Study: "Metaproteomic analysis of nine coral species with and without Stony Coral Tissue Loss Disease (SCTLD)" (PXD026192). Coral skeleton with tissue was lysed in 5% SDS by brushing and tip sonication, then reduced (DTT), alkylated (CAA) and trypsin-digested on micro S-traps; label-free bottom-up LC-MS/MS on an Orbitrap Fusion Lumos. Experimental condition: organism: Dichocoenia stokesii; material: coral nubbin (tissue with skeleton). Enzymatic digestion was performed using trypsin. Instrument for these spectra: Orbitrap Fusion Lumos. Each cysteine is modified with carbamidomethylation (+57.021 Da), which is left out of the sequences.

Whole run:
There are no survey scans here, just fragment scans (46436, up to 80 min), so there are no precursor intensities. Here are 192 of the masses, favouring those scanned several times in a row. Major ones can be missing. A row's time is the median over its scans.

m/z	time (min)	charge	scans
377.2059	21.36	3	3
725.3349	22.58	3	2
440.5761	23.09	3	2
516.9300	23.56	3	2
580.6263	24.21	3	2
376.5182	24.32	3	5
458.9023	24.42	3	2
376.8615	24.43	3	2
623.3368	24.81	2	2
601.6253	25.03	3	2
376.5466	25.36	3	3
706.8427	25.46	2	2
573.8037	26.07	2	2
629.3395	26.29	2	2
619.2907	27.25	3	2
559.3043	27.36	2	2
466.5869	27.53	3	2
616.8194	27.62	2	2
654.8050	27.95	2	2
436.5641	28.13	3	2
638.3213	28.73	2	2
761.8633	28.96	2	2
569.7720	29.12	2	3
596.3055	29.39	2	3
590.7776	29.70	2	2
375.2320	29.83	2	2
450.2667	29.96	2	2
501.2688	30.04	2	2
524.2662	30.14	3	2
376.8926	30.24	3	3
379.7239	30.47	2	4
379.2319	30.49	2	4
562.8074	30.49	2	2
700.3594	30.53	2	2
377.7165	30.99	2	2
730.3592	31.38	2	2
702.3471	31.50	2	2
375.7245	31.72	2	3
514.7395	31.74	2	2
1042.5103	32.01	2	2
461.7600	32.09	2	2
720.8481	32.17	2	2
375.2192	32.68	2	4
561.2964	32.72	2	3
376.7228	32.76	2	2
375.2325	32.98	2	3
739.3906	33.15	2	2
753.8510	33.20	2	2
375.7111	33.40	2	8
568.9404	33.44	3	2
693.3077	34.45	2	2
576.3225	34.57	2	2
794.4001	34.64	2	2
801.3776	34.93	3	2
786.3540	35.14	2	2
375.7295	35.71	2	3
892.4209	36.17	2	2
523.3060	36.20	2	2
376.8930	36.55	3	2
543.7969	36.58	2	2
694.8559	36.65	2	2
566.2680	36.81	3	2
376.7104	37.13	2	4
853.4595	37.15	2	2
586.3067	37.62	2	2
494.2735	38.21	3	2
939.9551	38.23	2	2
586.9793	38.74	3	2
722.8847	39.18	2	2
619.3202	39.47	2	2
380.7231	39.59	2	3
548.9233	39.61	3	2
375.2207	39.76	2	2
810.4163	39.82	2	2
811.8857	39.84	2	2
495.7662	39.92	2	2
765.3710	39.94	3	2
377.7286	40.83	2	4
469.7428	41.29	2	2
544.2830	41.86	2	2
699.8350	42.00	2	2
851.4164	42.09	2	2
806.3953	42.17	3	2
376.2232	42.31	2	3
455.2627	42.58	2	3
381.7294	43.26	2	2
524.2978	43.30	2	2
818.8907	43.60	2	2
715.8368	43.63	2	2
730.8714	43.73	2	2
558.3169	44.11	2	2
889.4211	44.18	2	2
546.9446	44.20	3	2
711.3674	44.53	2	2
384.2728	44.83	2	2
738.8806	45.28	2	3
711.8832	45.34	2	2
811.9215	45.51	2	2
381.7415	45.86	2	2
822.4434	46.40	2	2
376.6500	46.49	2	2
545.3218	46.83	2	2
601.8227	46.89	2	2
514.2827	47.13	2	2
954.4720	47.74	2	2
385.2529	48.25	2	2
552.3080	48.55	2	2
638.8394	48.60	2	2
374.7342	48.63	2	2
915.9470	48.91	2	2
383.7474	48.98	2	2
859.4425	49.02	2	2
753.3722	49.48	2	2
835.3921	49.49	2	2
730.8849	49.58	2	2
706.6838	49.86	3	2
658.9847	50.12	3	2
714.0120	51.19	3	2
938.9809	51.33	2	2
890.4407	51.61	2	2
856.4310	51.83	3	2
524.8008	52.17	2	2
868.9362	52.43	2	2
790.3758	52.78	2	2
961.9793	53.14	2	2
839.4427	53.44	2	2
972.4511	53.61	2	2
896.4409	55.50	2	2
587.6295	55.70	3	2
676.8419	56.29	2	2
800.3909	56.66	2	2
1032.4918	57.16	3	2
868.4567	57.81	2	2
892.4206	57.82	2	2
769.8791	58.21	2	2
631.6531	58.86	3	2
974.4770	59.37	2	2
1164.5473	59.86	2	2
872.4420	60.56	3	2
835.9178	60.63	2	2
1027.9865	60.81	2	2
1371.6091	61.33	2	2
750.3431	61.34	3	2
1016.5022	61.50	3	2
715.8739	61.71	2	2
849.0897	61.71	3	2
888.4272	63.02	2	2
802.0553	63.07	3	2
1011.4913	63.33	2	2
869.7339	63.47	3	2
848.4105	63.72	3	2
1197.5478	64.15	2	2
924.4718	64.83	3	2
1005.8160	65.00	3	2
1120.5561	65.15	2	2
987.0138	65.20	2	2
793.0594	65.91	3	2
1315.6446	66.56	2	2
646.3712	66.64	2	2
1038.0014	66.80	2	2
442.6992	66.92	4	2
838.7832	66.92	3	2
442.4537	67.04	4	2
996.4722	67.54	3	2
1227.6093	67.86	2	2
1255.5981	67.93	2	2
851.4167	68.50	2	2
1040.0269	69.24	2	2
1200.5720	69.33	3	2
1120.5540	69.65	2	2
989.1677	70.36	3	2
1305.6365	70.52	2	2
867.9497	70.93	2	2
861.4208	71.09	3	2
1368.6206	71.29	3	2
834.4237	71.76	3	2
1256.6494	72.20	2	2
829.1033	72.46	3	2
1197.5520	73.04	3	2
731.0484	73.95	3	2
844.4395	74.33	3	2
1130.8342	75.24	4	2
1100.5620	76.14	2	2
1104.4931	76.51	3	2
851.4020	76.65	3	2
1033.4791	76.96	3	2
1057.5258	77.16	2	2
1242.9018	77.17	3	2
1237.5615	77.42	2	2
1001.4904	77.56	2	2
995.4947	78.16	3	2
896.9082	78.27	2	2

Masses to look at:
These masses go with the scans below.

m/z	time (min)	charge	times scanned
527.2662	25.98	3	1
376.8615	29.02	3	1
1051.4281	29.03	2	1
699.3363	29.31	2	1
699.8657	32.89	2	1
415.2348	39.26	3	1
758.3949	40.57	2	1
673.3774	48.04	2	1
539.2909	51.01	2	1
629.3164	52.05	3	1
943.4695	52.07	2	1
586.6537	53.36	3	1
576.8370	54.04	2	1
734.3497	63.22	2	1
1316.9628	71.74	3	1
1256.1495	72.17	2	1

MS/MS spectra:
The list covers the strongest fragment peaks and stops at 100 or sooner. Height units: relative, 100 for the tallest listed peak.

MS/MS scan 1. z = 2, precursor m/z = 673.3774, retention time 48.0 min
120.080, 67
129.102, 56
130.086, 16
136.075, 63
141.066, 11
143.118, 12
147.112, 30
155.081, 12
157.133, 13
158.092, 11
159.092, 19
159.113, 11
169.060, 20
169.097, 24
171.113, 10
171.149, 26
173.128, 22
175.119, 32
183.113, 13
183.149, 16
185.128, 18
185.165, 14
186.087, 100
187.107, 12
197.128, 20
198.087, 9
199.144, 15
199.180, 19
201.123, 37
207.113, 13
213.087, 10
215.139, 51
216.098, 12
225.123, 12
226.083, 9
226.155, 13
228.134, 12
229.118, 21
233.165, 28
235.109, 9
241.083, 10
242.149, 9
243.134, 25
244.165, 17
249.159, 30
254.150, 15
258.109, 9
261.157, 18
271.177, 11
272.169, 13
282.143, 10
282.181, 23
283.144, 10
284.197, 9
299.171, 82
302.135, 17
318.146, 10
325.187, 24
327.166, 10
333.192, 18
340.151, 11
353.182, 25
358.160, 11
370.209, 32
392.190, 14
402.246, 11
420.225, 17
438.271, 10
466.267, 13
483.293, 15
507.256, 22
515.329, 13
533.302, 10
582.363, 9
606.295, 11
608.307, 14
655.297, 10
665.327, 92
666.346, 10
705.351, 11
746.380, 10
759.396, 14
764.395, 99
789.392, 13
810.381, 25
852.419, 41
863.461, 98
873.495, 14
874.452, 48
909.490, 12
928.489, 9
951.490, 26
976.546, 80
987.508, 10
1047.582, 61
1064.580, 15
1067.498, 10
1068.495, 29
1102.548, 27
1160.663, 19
Fragment assignments:
129.102  y1-H2O
130.086  y1-NH3
147.112  y1
157.133  int(LA-CO)
158.092  a2
159.092  Imm-W
169.060  b2-NH3
171.149  int(VV-CO)
185.128  int(LA)
186.087  b2
199.144  int(VV)
228.134  int(NL)
271.177  a3
282.143  b3-NH3
284.197  int(ALV)
299.171  b3
333.192  y2
353.182  b4-NH3
370.209  b4
420.225  y3
466.267  b5-NH3
483.293  b5
507.256  y4
582.363  b6
608.307  y5
665.327  y6
746.380  y7-H2O
764.395  y7
863.461  y8
976.546  y9
1047.582  y10
1160.663  y11
Shortlist:
- ANLALVVGTSSWK 99%

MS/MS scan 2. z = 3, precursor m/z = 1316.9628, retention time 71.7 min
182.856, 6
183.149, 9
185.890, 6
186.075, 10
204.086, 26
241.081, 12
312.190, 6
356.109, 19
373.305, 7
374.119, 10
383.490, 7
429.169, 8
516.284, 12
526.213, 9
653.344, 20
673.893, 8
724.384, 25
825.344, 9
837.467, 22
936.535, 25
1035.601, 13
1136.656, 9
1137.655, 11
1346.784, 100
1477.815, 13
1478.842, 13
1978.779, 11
Fragment assignments:
241.081  b2-H2O
312.190  int(PLT)
356.109  b3-H2O
374.119  b3
516.284  y4
526.213  b5-H2O
653.344  y5
673.893  y12²⁺
724.384  y6
837.467  y7
936.535  y8
1035.601  y9
1136.656  y10
1137.655  y10 M+1
1346.784  y12
1477.815  y13
Shortlist:
- EEDIGAGDQGLMFGYATDETEELMPLTVVLAHNLNR 90%

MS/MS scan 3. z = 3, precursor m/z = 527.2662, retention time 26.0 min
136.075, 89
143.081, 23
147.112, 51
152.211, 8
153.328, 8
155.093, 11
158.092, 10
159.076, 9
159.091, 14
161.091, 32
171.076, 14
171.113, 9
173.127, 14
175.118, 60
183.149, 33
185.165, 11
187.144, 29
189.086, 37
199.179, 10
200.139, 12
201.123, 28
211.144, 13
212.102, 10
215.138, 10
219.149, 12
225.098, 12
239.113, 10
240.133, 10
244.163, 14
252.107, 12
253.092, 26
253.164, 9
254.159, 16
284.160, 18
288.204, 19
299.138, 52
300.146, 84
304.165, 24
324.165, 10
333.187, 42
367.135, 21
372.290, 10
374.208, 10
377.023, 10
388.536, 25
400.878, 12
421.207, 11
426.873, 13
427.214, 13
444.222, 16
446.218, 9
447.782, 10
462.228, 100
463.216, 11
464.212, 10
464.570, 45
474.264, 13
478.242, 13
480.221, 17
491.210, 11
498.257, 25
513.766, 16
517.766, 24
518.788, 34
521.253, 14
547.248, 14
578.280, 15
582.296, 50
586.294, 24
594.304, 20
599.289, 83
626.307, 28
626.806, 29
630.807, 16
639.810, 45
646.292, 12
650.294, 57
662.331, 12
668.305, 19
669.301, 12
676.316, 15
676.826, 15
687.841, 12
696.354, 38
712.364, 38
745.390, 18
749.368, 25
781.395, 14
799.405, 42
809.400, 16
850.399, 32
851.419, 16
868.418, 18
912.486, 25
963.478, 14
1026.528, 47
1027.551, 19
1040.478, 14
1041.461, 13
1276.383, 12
Fragment assignments:
158.092  y1-NH3
159.076  int(AS)
161.091  a2
171.076  b2-H2O
173.127  int(LS-CO)
175.118  y1
187.144  int(TL-CO)
189.086  b2
201.123  int(LS)
215.138  int(TL)
225.098  int(DH-CO)
252.107  int(HN)
253.092  int(DH)
284.160  b3-H2O
300.146  y5²⁺
333.187  y3
367.135  int(DHN)
426.873  y11³⁺
444.222  y4-H2O
462.228  y4
464.570  y12³⁺
480.221  int(LDHN)
513.766  y9²⁺
521.253  p-H2O³⁺
582.296  y10²⁺
599.289  y5
630.807  y11-H2O²⁺
639.810  y11²⁺
650.294  b6-H2O
668.305  b6
687.841  y12-NH3²⁺
696.354  y12²⁺
712.364  y6
799.405  y7
850.399  b8-H2O
868.418  b8
912.486  y8
963.478  b9-H2O
1026.528  y9
Shortlist:
- STLDHNLSIHEASR 99%

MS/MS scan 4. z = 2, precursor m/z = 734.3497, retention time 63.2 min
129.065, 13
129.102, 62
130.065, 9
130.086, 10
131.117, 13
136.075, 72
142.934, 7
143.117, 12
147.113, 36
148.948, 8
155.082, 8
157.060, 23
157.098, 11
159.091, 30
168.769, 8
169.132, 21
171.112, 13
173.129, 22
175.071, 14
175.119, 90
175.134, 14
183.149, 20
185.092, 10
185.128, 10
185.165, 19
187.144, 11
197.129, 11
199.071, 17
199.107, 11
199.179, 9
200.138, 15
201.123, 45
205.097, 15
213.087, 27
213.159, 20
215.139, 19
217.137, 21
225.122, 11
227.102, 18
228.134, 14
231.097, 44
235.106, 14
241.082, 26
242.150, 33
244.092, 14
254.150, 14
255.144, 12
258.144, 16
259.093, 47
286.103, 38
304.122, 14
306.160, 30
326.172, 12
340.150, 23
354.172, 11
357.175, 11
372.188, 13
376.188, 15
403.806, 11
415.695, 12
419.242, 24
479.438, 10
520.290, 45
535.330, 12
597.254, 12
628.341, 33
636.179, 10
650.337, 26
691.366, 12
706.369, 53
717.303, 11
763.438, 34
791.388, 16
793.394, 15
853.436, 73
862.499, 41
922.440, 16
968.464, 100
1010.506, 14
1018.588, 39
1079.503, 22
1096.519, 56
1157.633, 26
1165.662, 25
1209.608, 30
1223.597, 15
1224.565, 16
Fragment assignments:
159.091  Imm-W
175.119  y1
231.097  a2
241.082  b2-H2O
259.093  b2
306.160  y2
357.175  int(LQD)
419.242  y3
520.290  y4
597.254  b5-H2O
706.369  y5
853.436  y6
968.464  y7
1079.503  y8-NH3
1096.519  y8
1209.608  y9
Shortlist:
- EELQDFWTIMR 99%

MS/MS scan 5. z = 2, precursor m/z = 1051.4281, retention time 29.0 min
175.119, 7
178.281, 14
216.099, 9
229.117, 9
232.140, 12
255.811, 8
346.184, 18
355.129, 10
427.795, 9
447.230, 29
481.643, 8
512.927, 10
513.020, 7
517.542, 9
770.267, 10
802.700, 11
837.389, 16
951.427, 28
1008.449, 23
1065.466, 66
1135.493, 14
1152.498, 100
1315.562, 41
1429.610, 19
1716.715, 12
Fragment assignments:
175.119  y1
216.099  int(TN)
232.140  y2
346.184  y3
447.230  y4
837.389  y8
951.427  y10
1008.449  y11
1065.466  y12
1152.498  y13
1315.562  y14
1429.610  y15
Shortlist:
- GAEEGDNNYSGGGGGGFETNGR 99%

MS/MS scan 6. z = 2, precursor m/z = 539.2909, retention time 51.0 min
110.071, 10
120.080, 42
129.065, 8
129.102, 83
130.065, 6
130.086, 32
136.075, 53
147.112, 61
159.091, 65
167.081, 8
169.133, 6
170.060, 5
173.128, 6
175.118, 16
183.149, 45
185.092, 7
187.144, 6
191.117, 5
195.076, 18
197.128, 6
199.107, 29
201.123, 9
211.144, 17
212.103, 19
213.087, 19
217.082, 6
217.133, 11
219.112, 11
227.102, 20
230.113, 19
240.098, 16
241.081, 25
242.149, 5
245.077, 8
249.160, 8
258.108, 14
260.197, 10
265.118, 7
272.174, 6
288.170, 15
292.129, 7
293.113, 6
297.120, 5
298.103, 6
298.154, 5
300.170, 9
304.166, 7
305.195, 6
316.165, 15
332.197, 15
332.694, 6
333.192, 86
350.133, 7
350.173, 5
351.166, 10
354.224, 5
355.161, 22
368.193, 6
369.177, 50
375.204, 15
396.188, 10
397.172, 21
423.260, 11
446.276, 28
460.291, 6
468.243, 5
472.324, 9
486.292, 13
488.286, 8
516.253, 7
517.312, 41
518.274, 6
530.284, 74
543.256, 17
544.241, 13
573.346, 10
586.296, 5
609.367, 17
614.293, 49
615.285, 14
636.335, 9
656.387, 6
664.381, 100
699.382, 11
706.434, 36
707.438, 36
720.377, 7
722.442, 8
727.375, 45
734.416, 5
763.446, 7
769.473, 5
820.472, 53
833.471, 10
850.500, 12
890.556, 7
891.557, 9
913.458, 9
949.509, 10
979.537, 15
Fragment assignments:
120.080  Imm-F
129.102  y1-H2O
130.086  y1-NH3
147.112  y1
159.091  Imm-W
191.117  int(FA-CO)
219.112  int(FA)
230.113  a2
240.098  b2-H2O
241.081  b2-NH3
258.108  b2
272.174  int(LW-CO)
297.120  b3-H2O
298.103  b3-NH3
300.170  int(LW)
304.166  int(GVF)
316.165  y2-NH3
332.197  int(FAL)
332.694  y5²⁺
333.192  y2
375.204  int(GVFA)
396.188  b4-H2O
397.172  b4-NH3
446.276  y3
517.312  y4
518.274  int(FALW)
530.284  p-H2O²⁺
543.256  b5-H2O
544.241  b5-NH3
614.293  b6-H2O
664.381  y5
727.375  b7-H2O
763.446  y6
820.472  y7
913.458  b8-H2O
949.509  y8
Shortlist:
- QEGVFALWK 99%

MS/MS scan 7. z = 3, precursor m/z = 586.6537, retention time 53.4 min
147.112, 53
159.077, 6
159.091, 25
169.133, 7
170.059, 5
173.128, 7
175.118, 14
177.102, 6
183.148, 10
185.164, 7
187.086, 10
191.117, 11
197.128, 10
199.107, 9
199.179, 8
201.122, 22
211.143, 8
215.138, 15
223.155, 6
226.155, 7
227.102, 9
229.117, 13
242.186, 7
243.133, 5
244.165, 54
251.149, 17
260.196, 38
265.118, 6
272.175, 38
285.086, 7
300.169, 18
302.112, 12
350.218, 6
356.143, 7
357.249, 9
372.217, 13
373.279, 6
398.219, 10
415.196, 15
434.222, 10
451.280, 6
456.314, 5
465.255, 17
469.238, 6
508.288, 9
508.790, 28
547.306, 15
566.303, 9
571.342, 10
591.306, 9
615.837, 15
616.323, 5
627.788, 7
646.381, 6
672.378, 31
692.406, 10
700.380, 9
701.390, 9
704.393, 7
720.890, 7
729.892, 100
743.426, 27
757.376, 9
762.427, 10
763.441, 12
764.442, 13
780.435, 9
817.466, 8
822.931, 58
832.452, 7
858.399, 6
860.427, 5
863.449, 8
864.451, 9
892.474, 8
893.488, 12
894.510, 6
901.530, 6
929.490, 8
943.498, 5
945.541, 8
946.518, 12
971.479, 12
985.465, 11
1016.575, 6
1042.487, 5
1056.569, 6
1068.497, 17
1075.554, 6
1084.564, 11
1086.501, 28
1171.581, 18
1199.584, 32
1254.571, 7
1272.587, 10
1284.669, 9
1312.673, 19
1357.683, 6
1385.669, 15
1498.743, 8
Fragment assignments:
147.112  y1
159.091  Imm-W
242.186  y2-H2O
260.196  y2
272.175  a2
300.169  b2
373.279  y3
415.196  b3
451.280  y8²⁺
456.314  y4-H2O
508.790  y9²⁺
566.303  y10²⁺
615.837  y11²⁺
672.378  y12²⁺
720.890  y13-H2O²⁺
729.892  y13²⁺
822.931  y14²⁺
1016.575  y9
1385.669  b12
1498.743  b13
Shortlist:
- IWDIVDDREAATILK 99%

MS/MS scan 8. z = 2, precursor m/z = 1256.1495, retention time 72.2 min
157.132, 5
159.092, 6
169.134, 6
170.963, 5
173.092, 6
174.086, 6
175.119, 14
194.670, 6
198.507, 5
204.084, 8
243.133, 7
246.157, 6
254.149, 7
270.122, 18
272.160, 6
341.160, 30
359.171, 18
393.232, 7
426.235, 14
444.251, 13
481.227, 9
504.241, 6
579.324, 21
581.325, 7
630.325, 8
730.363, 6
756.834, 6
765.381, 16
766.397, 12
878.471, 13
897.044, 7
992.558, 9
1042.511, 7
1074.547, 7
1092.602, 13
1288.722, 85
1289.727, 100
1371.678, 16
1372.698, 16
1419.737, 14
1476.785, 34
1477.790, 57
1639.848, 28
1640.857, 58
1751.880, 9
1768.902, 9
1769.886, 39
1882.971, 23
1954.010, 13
Fragment assignments:
159.092  Imm-W
173.092  int(TA)
175.119  y1
243.133  int(LE)
246.157  y2
254.149  int(AIS-H2O)
270.122  b2-H2O
272.160  int(AIS)
341.160  b3-H2O
359.171  b3
579.324  y5
630.325  b6
765.381  y7
878.471  y8
1092.602  y10
1288.722  y12
1289.727  y12 M+1
1476.785  y14
1477.790  y14 M+1
1639.848  y15
1768.902  y16
Shortlist:
- WTAISALEYGMPVTLIGESVFAR 99%

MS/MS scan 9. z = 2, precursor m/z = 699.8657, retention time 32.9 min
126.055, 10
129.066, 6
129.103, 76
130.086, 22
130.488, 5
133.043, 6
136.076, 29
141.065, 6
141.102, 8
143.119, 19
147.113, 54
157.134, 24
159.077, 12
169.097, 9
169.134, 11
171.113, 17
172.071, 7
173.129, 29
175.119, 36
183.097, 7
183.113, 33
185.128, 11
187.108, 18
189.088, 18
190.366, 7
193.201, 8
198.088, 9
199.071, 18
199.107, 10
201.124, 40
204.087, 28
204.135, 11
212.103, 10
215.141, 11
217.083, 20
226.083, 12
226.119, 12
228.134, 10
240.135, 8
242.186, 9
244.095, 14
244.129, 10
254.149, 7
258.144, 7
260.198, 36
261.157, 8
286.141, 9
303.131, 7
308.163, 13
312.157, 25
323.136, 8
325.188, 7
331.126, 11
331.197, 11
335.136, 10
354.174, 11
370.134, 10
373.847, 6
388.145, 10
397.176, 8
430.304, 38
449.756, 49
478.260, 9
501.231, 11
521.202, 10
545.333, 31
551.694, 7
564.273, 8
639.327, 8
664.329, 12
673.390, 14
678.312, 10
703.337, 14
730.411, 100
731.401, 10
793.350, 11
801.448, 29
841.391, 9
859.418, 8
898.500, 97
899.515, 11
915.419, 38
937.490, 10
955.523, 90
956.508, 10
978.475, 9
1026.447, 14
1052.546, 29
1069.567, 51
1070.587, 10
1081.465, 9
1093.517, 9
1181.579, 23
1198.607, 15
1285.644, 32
Fragment assignments:
129.066  int(AG)
129.103  y1-H2O
130.086  y1-NH3
141.102  int(PA-CO)
143.119  int(GI-CO)
147.113  y1
169.097  int(PA)
171.113  int(GI)
172.071  int(NG)
173.129  a2
183.113  b2-H2O
189.088  int(SE-CO)
199.071  int(SE-H2O)
201.124  b2
217.083  int(SE)
226.083  int(EN-H2O)
226.119  int(GPA)
242.186  y2-H2O
244.095  int(EN)
260.198  y2
286.141  int(DGI)
312.157  b3-H2O
331.126  int(SEN)
388.145  int(SENG)
430.304  y4
449.756  y9²⁺
478.260  y10²⁺
501.231  b5
545.333  y5
673.390  y6
730.411  y7
801.448  y8
898.500  y9
955.523  y10
1026.447  b11
1052.546  y11-NH3
1069.567  y11
1181.579  y12-NH3
1198.607  y12
1285.644  y13
Shortlist:
- ISENGPAGQDGILK 99%

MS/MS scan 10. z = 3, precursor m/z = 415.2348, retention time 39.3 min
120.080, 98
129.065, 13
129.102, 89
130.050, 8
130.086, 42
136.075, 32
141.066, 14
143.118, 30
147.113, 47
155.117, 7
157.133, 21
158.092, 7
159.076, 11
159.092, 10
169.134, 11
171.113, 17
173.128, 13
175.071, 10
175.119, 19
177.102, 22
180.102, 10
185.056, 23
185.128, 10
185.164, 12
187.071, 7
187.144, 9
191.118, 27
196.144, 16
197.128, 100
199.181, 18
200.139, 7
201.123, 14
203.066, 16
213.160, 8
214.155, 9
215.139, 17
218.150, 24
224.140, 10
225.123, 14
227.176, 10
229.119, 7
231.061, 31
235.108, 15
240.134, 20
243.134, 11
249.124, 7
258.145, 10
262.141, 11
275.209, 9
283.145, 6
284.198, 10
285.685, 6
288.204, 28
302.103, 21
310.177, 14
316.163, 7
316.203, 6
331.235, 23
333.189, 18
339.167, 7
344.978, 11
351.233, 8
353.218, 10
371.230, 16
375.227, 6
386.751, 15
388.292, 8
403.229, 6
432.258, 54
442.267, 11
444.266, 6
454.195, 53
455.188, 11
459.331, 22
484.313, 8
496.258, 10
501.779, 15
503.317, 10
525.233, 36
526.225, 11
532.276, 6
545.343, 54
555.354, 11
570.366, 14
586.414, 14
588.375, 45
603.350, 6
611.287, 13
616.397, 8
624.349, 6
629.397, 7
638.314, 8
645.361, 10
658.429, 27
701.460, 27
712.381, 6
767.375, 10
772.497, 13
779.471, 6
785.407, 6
Fragment assignments:
129.102  y1-H2O
130.086  y1-NH3
147.113  y1
200.139  y2-H2O
201.123  y2-NH3
214.155  a2
218.150  y2
224.140  b2-H2O
225.123  b2-NH3
285.685  y5-H2O²⁺
331.235  y3
339.167  b3-H2O
351.233  y6²⁺
353.218  int(LEK-H2O)
371.230  int(LEK)
386.751  y7²⁺
442.267  int(ALEK)
444.266  y8²⁺
454.195  b4-H2O
459.331  y4
484.313  int(LEKL)
501.779  y9²⁺
525.233  b5-H2O
570.366  y5-H2O
588.375  y5
638.314  b6-H2O
701.460  y6
772.497  y7
Shortlist:
- QLDDALEKLAK 99%

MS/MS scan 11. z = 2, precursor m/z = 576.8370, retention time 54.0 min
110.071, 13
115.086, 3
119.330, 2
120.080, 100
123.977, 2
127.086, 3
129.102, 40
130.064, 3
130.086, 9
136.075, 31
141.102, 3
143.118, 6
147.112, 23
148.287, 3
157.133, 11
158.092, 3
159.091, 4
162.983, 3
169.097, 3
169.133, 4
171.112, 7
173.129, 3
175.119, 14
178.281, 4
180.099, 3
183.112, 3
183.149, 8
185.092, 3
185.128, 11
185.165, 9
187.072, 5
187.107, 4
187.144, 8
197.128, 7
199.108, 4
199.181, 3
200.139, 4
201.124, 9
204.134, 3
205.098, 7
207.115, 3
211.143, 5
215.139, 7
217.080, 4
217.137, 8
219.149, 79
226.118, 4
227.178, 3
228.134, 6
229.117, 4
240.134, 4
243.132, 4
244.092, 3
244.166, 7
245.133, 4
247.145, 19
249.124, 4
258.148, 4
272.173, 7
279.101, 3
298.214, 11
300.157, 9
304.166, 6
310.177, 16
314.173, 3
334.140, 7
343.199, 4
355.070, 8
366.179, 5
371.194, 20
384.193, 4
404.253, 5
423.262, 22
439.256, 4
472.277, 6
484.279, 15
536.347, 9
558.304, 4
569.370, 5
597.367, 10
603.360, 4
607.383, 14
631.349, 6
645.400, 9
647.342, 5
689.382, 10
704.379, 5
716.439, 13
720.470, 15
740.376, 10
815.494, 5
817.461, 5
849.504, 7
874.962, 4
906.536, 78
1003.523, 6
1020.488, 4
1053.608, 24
Fragment assignments:
120.080  Imm-F
129.102  y1-H2O
130.086  y1-NH3
136.075  Imm-Y
147.112  y1
157.133  int(LA-CO)
185.128  int(LA)
187.072  int(GE)
199.181  int(IL-CO)
205.098  int(FG)
219.149  a2
227.178  int(IL)
247.145  b2
298.214  int(LAI)
300.157  int(GEL)
304.166  b3
310.177  y2
314.173  int(ELA)
334.140  int(FGE)
371.194  int(GELA)
423.262  y3
536.347  y4
607.383  y5
720.470  y6
849.504  y7
906.536  y8
1053.608  y9
Shortlist:
- VFGELAILYK 99%

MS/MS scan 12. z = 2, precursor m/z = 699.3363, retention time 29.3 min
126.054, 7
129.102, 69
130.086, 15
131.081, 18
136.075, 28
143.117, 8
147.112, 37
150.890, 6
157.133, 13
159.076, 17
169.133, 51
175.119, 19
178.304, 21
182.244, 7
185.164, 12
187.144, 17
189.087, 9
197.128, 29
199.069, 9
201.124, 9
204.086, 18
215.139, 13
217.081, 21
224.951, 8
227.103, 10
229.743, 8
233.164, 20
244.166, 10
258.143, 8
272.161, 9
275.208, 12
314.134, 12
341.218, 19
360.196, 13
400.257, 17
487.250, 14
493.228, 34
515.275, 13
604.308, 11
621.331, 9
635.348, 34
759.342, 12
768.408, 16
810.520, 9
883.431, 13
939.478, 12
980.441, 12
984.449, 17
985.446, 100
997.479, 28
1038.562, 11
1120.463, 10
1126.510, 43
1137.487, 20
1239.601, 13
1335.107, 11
Fragment assignments:
129.102  y1-H2O
130.086  y1-NH3
131.081  a2
147.112  y1
159.076  b2
244.166  a3
272.161  b3
275.208  y2
604.308  y5-NH3
621.331  y5
759.342  b7-H2O
768.408  y6
883.431  y7
980.441  y8-NH3
997.479  y8
1126.510  y9
1239.601  y10
Shortlist:
- SAIENDFNTMKK 90%

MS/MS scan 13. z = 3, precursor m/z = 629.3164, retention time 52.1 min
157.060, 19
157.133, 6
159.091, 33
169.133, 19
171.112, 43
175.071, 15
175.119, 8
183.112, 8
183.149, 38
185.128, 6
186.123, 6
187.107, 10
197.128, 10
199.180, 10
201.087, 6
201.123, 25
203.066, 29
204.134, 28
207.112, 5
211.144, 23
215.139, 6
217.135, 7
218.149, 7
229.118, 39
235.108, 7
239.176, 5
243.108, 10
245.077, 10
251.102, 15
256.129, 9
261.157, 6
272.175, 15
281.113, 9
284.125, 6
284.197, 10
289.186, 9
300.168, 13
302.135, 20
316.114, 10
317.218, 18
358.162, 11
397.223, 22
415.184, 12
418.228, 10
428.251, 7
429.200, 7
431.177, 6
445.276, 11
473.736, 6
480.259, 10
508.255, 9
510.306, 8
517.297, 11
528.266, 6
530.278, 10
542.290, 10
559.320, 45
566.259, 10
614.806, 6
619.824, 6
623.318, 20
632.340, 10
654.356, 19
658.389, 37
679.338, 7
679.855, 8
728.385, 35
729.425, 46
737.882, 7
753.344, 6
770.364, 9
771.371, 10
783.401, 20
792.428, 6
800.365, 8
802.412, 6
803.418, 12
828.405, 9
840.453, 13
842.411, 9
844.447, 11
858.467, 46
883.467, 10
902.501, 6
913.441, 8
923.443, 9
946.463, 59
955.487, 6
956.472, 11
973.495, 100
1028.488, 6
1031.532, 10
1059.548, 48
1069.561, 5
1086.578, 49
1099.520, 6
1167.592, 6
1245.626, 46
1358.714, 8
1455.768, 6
Fragment assignments:
159.091  Imm-W
175.071  a2
201.123  y2-NH3
203.066  b2
218.149  y2
284.125  b3-H2O
289.186  y3
302.135  b3
397.223  int(PLW)
418.228  y4
431.177  b4
473.736  y8²⁺
510.306  int(PLWL)
517.297  y5
530.278  y9²⁺
614.806  y10-NH3²⁺
623.318  y10²⁺
654.356  y6
679.855  y11²⁺
728.385  y12²⁺
783.401  y7
802.412  int(PLWLYE)
946.463  y8
1059.548  y9
1245.626  y10
1358.714  y11
1455.768  y12
Shortlist:
- SDVEPLWLYEHVEAAK 99%

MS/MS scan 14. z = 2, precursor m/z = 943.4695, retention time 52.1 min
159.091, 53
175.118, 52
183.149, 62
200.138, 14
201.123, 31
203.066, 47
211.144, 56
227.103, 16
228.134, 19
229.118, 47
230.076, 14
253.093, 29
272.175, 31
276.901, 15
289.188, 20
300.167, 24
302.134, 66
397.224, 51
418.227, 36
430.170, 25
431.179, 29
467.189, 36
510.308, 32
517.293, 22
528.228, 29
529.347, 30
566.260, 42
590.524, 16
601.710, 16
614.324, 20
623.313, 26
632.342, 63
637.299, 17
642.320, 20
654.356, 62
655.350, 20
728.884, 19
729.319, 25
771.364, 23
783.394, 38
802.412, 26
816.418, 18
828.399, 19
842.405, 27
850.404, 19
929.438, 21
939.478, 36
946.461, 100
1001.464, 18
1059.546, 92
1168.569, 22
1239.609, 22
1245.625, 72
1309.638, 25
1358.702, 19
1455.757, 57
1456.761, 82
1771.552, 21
The same neutral mass as scan 13, at another charge and at about the same time. Recurring here: that scan's y6, y7, y8, y9, y10, y10²⁺, y11 and y12.
Fragment assignments:
159.091  Imm-W
183.149  int(PL-CO)
200.138  y2-H2O
201.123  y2-NH3
203.066  b2
211.144  int(PL)
227.103  int(EP)
229.118  int(VE)
289.188  y3
302.134  b3
397.224  int(PLW)
418.227  y4
430.170  int(YEH)
431.179  b4
510.308  int(PLWL)
517.293  y5
528.228  b5
623.313  y10²⁺
654.356  y6
783.394  y7
802.412  int(PLWLYE)
929.438  y8-NH3
946.461  y8
1059.546  y9
1245.625  y10
1358.702  y11
1455.757  y12
1456.761  y12 M+1
Shortlist:
- SDVEPLWLYEHVEAAK 99%

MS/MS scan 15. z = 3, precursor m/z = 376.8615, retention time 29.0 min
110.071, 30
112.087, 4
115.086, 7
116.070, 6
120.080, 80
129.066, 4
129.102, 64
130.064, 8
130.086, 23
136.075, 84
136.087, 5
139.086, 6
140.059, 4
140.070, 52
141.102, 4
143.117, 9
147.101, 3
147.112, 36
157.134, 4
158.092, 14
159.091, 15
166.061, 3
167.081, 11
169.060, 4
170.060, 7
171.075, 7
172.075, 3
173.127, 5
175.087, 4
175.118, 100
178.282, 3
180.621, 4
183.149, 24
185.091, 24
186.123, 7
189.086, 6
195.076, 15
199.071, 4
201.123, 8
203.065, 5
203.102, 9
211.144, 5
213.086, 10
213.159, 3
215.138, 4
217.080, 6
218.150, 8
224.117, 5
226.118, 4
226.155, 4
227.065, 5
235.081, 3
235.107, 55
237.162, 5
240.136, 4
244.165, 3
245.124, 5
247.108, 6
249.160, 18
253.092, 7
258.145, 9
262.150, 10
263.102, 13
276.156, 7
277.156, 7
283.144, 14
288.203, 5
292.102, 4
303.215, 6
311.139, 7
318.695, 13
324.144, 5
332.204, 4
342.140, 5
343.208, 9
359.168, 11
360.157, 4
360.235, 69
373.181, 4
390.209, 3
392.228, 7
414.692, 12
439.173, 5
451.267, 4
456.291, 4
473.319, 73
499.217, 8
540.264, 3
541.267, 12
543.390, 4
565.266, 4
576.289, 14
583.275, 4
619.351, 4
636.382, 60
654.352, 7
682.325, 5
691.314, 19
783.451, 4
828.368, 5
Fragment assignments:
112.087  Imm-R-NH3
120.080  Imm-F
136.075  Imm-Y
158.092  y1-NH3
175.118  y1
180.621  y3²⁺
186.123  int(GK)
189.086  int(TD-CO)
199.071  int(TD-H2O)
203.102  a2
213.086  b2-H2O
217.080  int(TD)
235.107  int(DF-CO)
237.162  y4²⁺
249.160  int(YL-CO)
263.102  int(DF)
277.156  int(YL)
283.144  int(FY-CO)
303.215  y2
311.139  int(FY)
318.695  y5²⁺
343.208  y3-NH3
360.235  y3
392.228  y6²⁺
456.291  y4-NH3
473.319  y4
619.351  y5-NH3
636.382  y5
783.451  y6
Shortlist:
- ETDFYLGKR 99%

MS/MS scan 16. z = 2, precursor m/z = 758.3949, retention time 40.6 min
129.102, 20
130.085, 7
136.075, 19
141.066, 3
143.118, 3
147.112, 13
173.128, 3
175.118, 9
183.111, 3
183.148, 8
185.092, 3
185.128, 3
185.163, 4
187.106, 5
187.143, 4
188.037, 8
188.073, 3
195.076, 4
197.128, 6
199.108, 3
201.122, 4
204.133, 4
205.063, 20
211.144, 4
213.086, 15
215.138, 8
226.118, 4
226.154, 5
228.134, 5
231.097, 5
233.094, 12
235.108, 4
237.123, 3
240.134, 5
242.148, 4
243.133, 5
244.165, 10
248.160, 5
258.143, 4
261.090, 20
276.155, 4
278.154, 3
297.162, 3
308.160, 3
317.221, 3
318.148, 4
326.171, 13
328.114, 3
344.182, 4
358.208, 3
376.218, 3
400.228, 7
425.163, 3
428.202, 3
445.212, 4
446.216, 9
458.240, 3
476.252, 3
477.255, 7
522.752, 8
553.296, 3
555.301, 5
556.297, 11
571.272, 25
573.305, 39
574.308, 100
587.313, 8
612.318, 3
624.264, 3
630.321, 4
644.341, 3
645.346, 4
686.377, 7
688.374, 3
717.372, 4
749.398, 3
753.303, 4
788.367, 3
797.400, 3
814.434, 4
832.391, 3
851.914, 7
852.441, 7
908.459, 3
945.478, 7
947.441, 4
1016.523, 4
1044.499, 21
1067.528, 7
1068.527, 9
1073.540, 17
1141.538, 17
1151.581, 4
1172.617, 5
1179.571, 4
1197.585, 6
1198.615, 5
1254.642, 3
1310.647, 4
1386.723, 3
Fragment assignments:
129.102  y1-H2O
130.085  y1-NH3
147.112  y1
213.086  b2-H2O
226.154  y2-H2O
231.097  b2
244.165  y2
326.171  b3-H2O
344.182  b3
553.296  b6-H2O
587.313  y7
686.377  y8
749.398  p-H2O²⁺
797.400  y9-NH3
814.434  y9
945.478  y10
1016.523  y11
1073.540  b11
1172.617  y13
1386.723  y15
Shortlist:
- ETLVGAMQVGSGAAPK 99%

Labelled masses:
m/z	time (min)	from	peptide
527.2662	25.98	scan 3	STLDHNLSIHEASR
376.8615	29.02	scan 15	ETDFYLGKR
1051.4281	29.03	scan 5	GAEEGDNNYSGGGGGGFETNGR
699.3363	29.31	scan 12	SAIENDFNTMKK
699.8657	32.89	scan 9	ISENGPAGQDGILK
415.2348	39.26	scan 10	QLDDALEKLAK
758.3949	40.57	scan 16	ETLVGAMQVGSGAAPK
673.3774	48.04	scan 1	ANLALVVGTSSWK
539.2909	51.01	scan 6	QEGVFALWK
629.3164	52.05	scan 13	SDVEPLWLYEHVEAAK
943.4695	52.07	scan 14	SDVEPLWLYEHVEAAK
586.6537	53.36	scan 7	IWDIVDDREAATILK
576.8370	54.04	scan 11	VFGELAILYK
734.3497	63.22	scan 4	EELQDFWTIMR
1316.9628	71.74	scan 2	EEDIGAGDQGLMFGYATDETEELMPLTVVLAHNLNR
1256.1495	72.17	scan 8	WTAISALEYGMPVTLIGESVFAR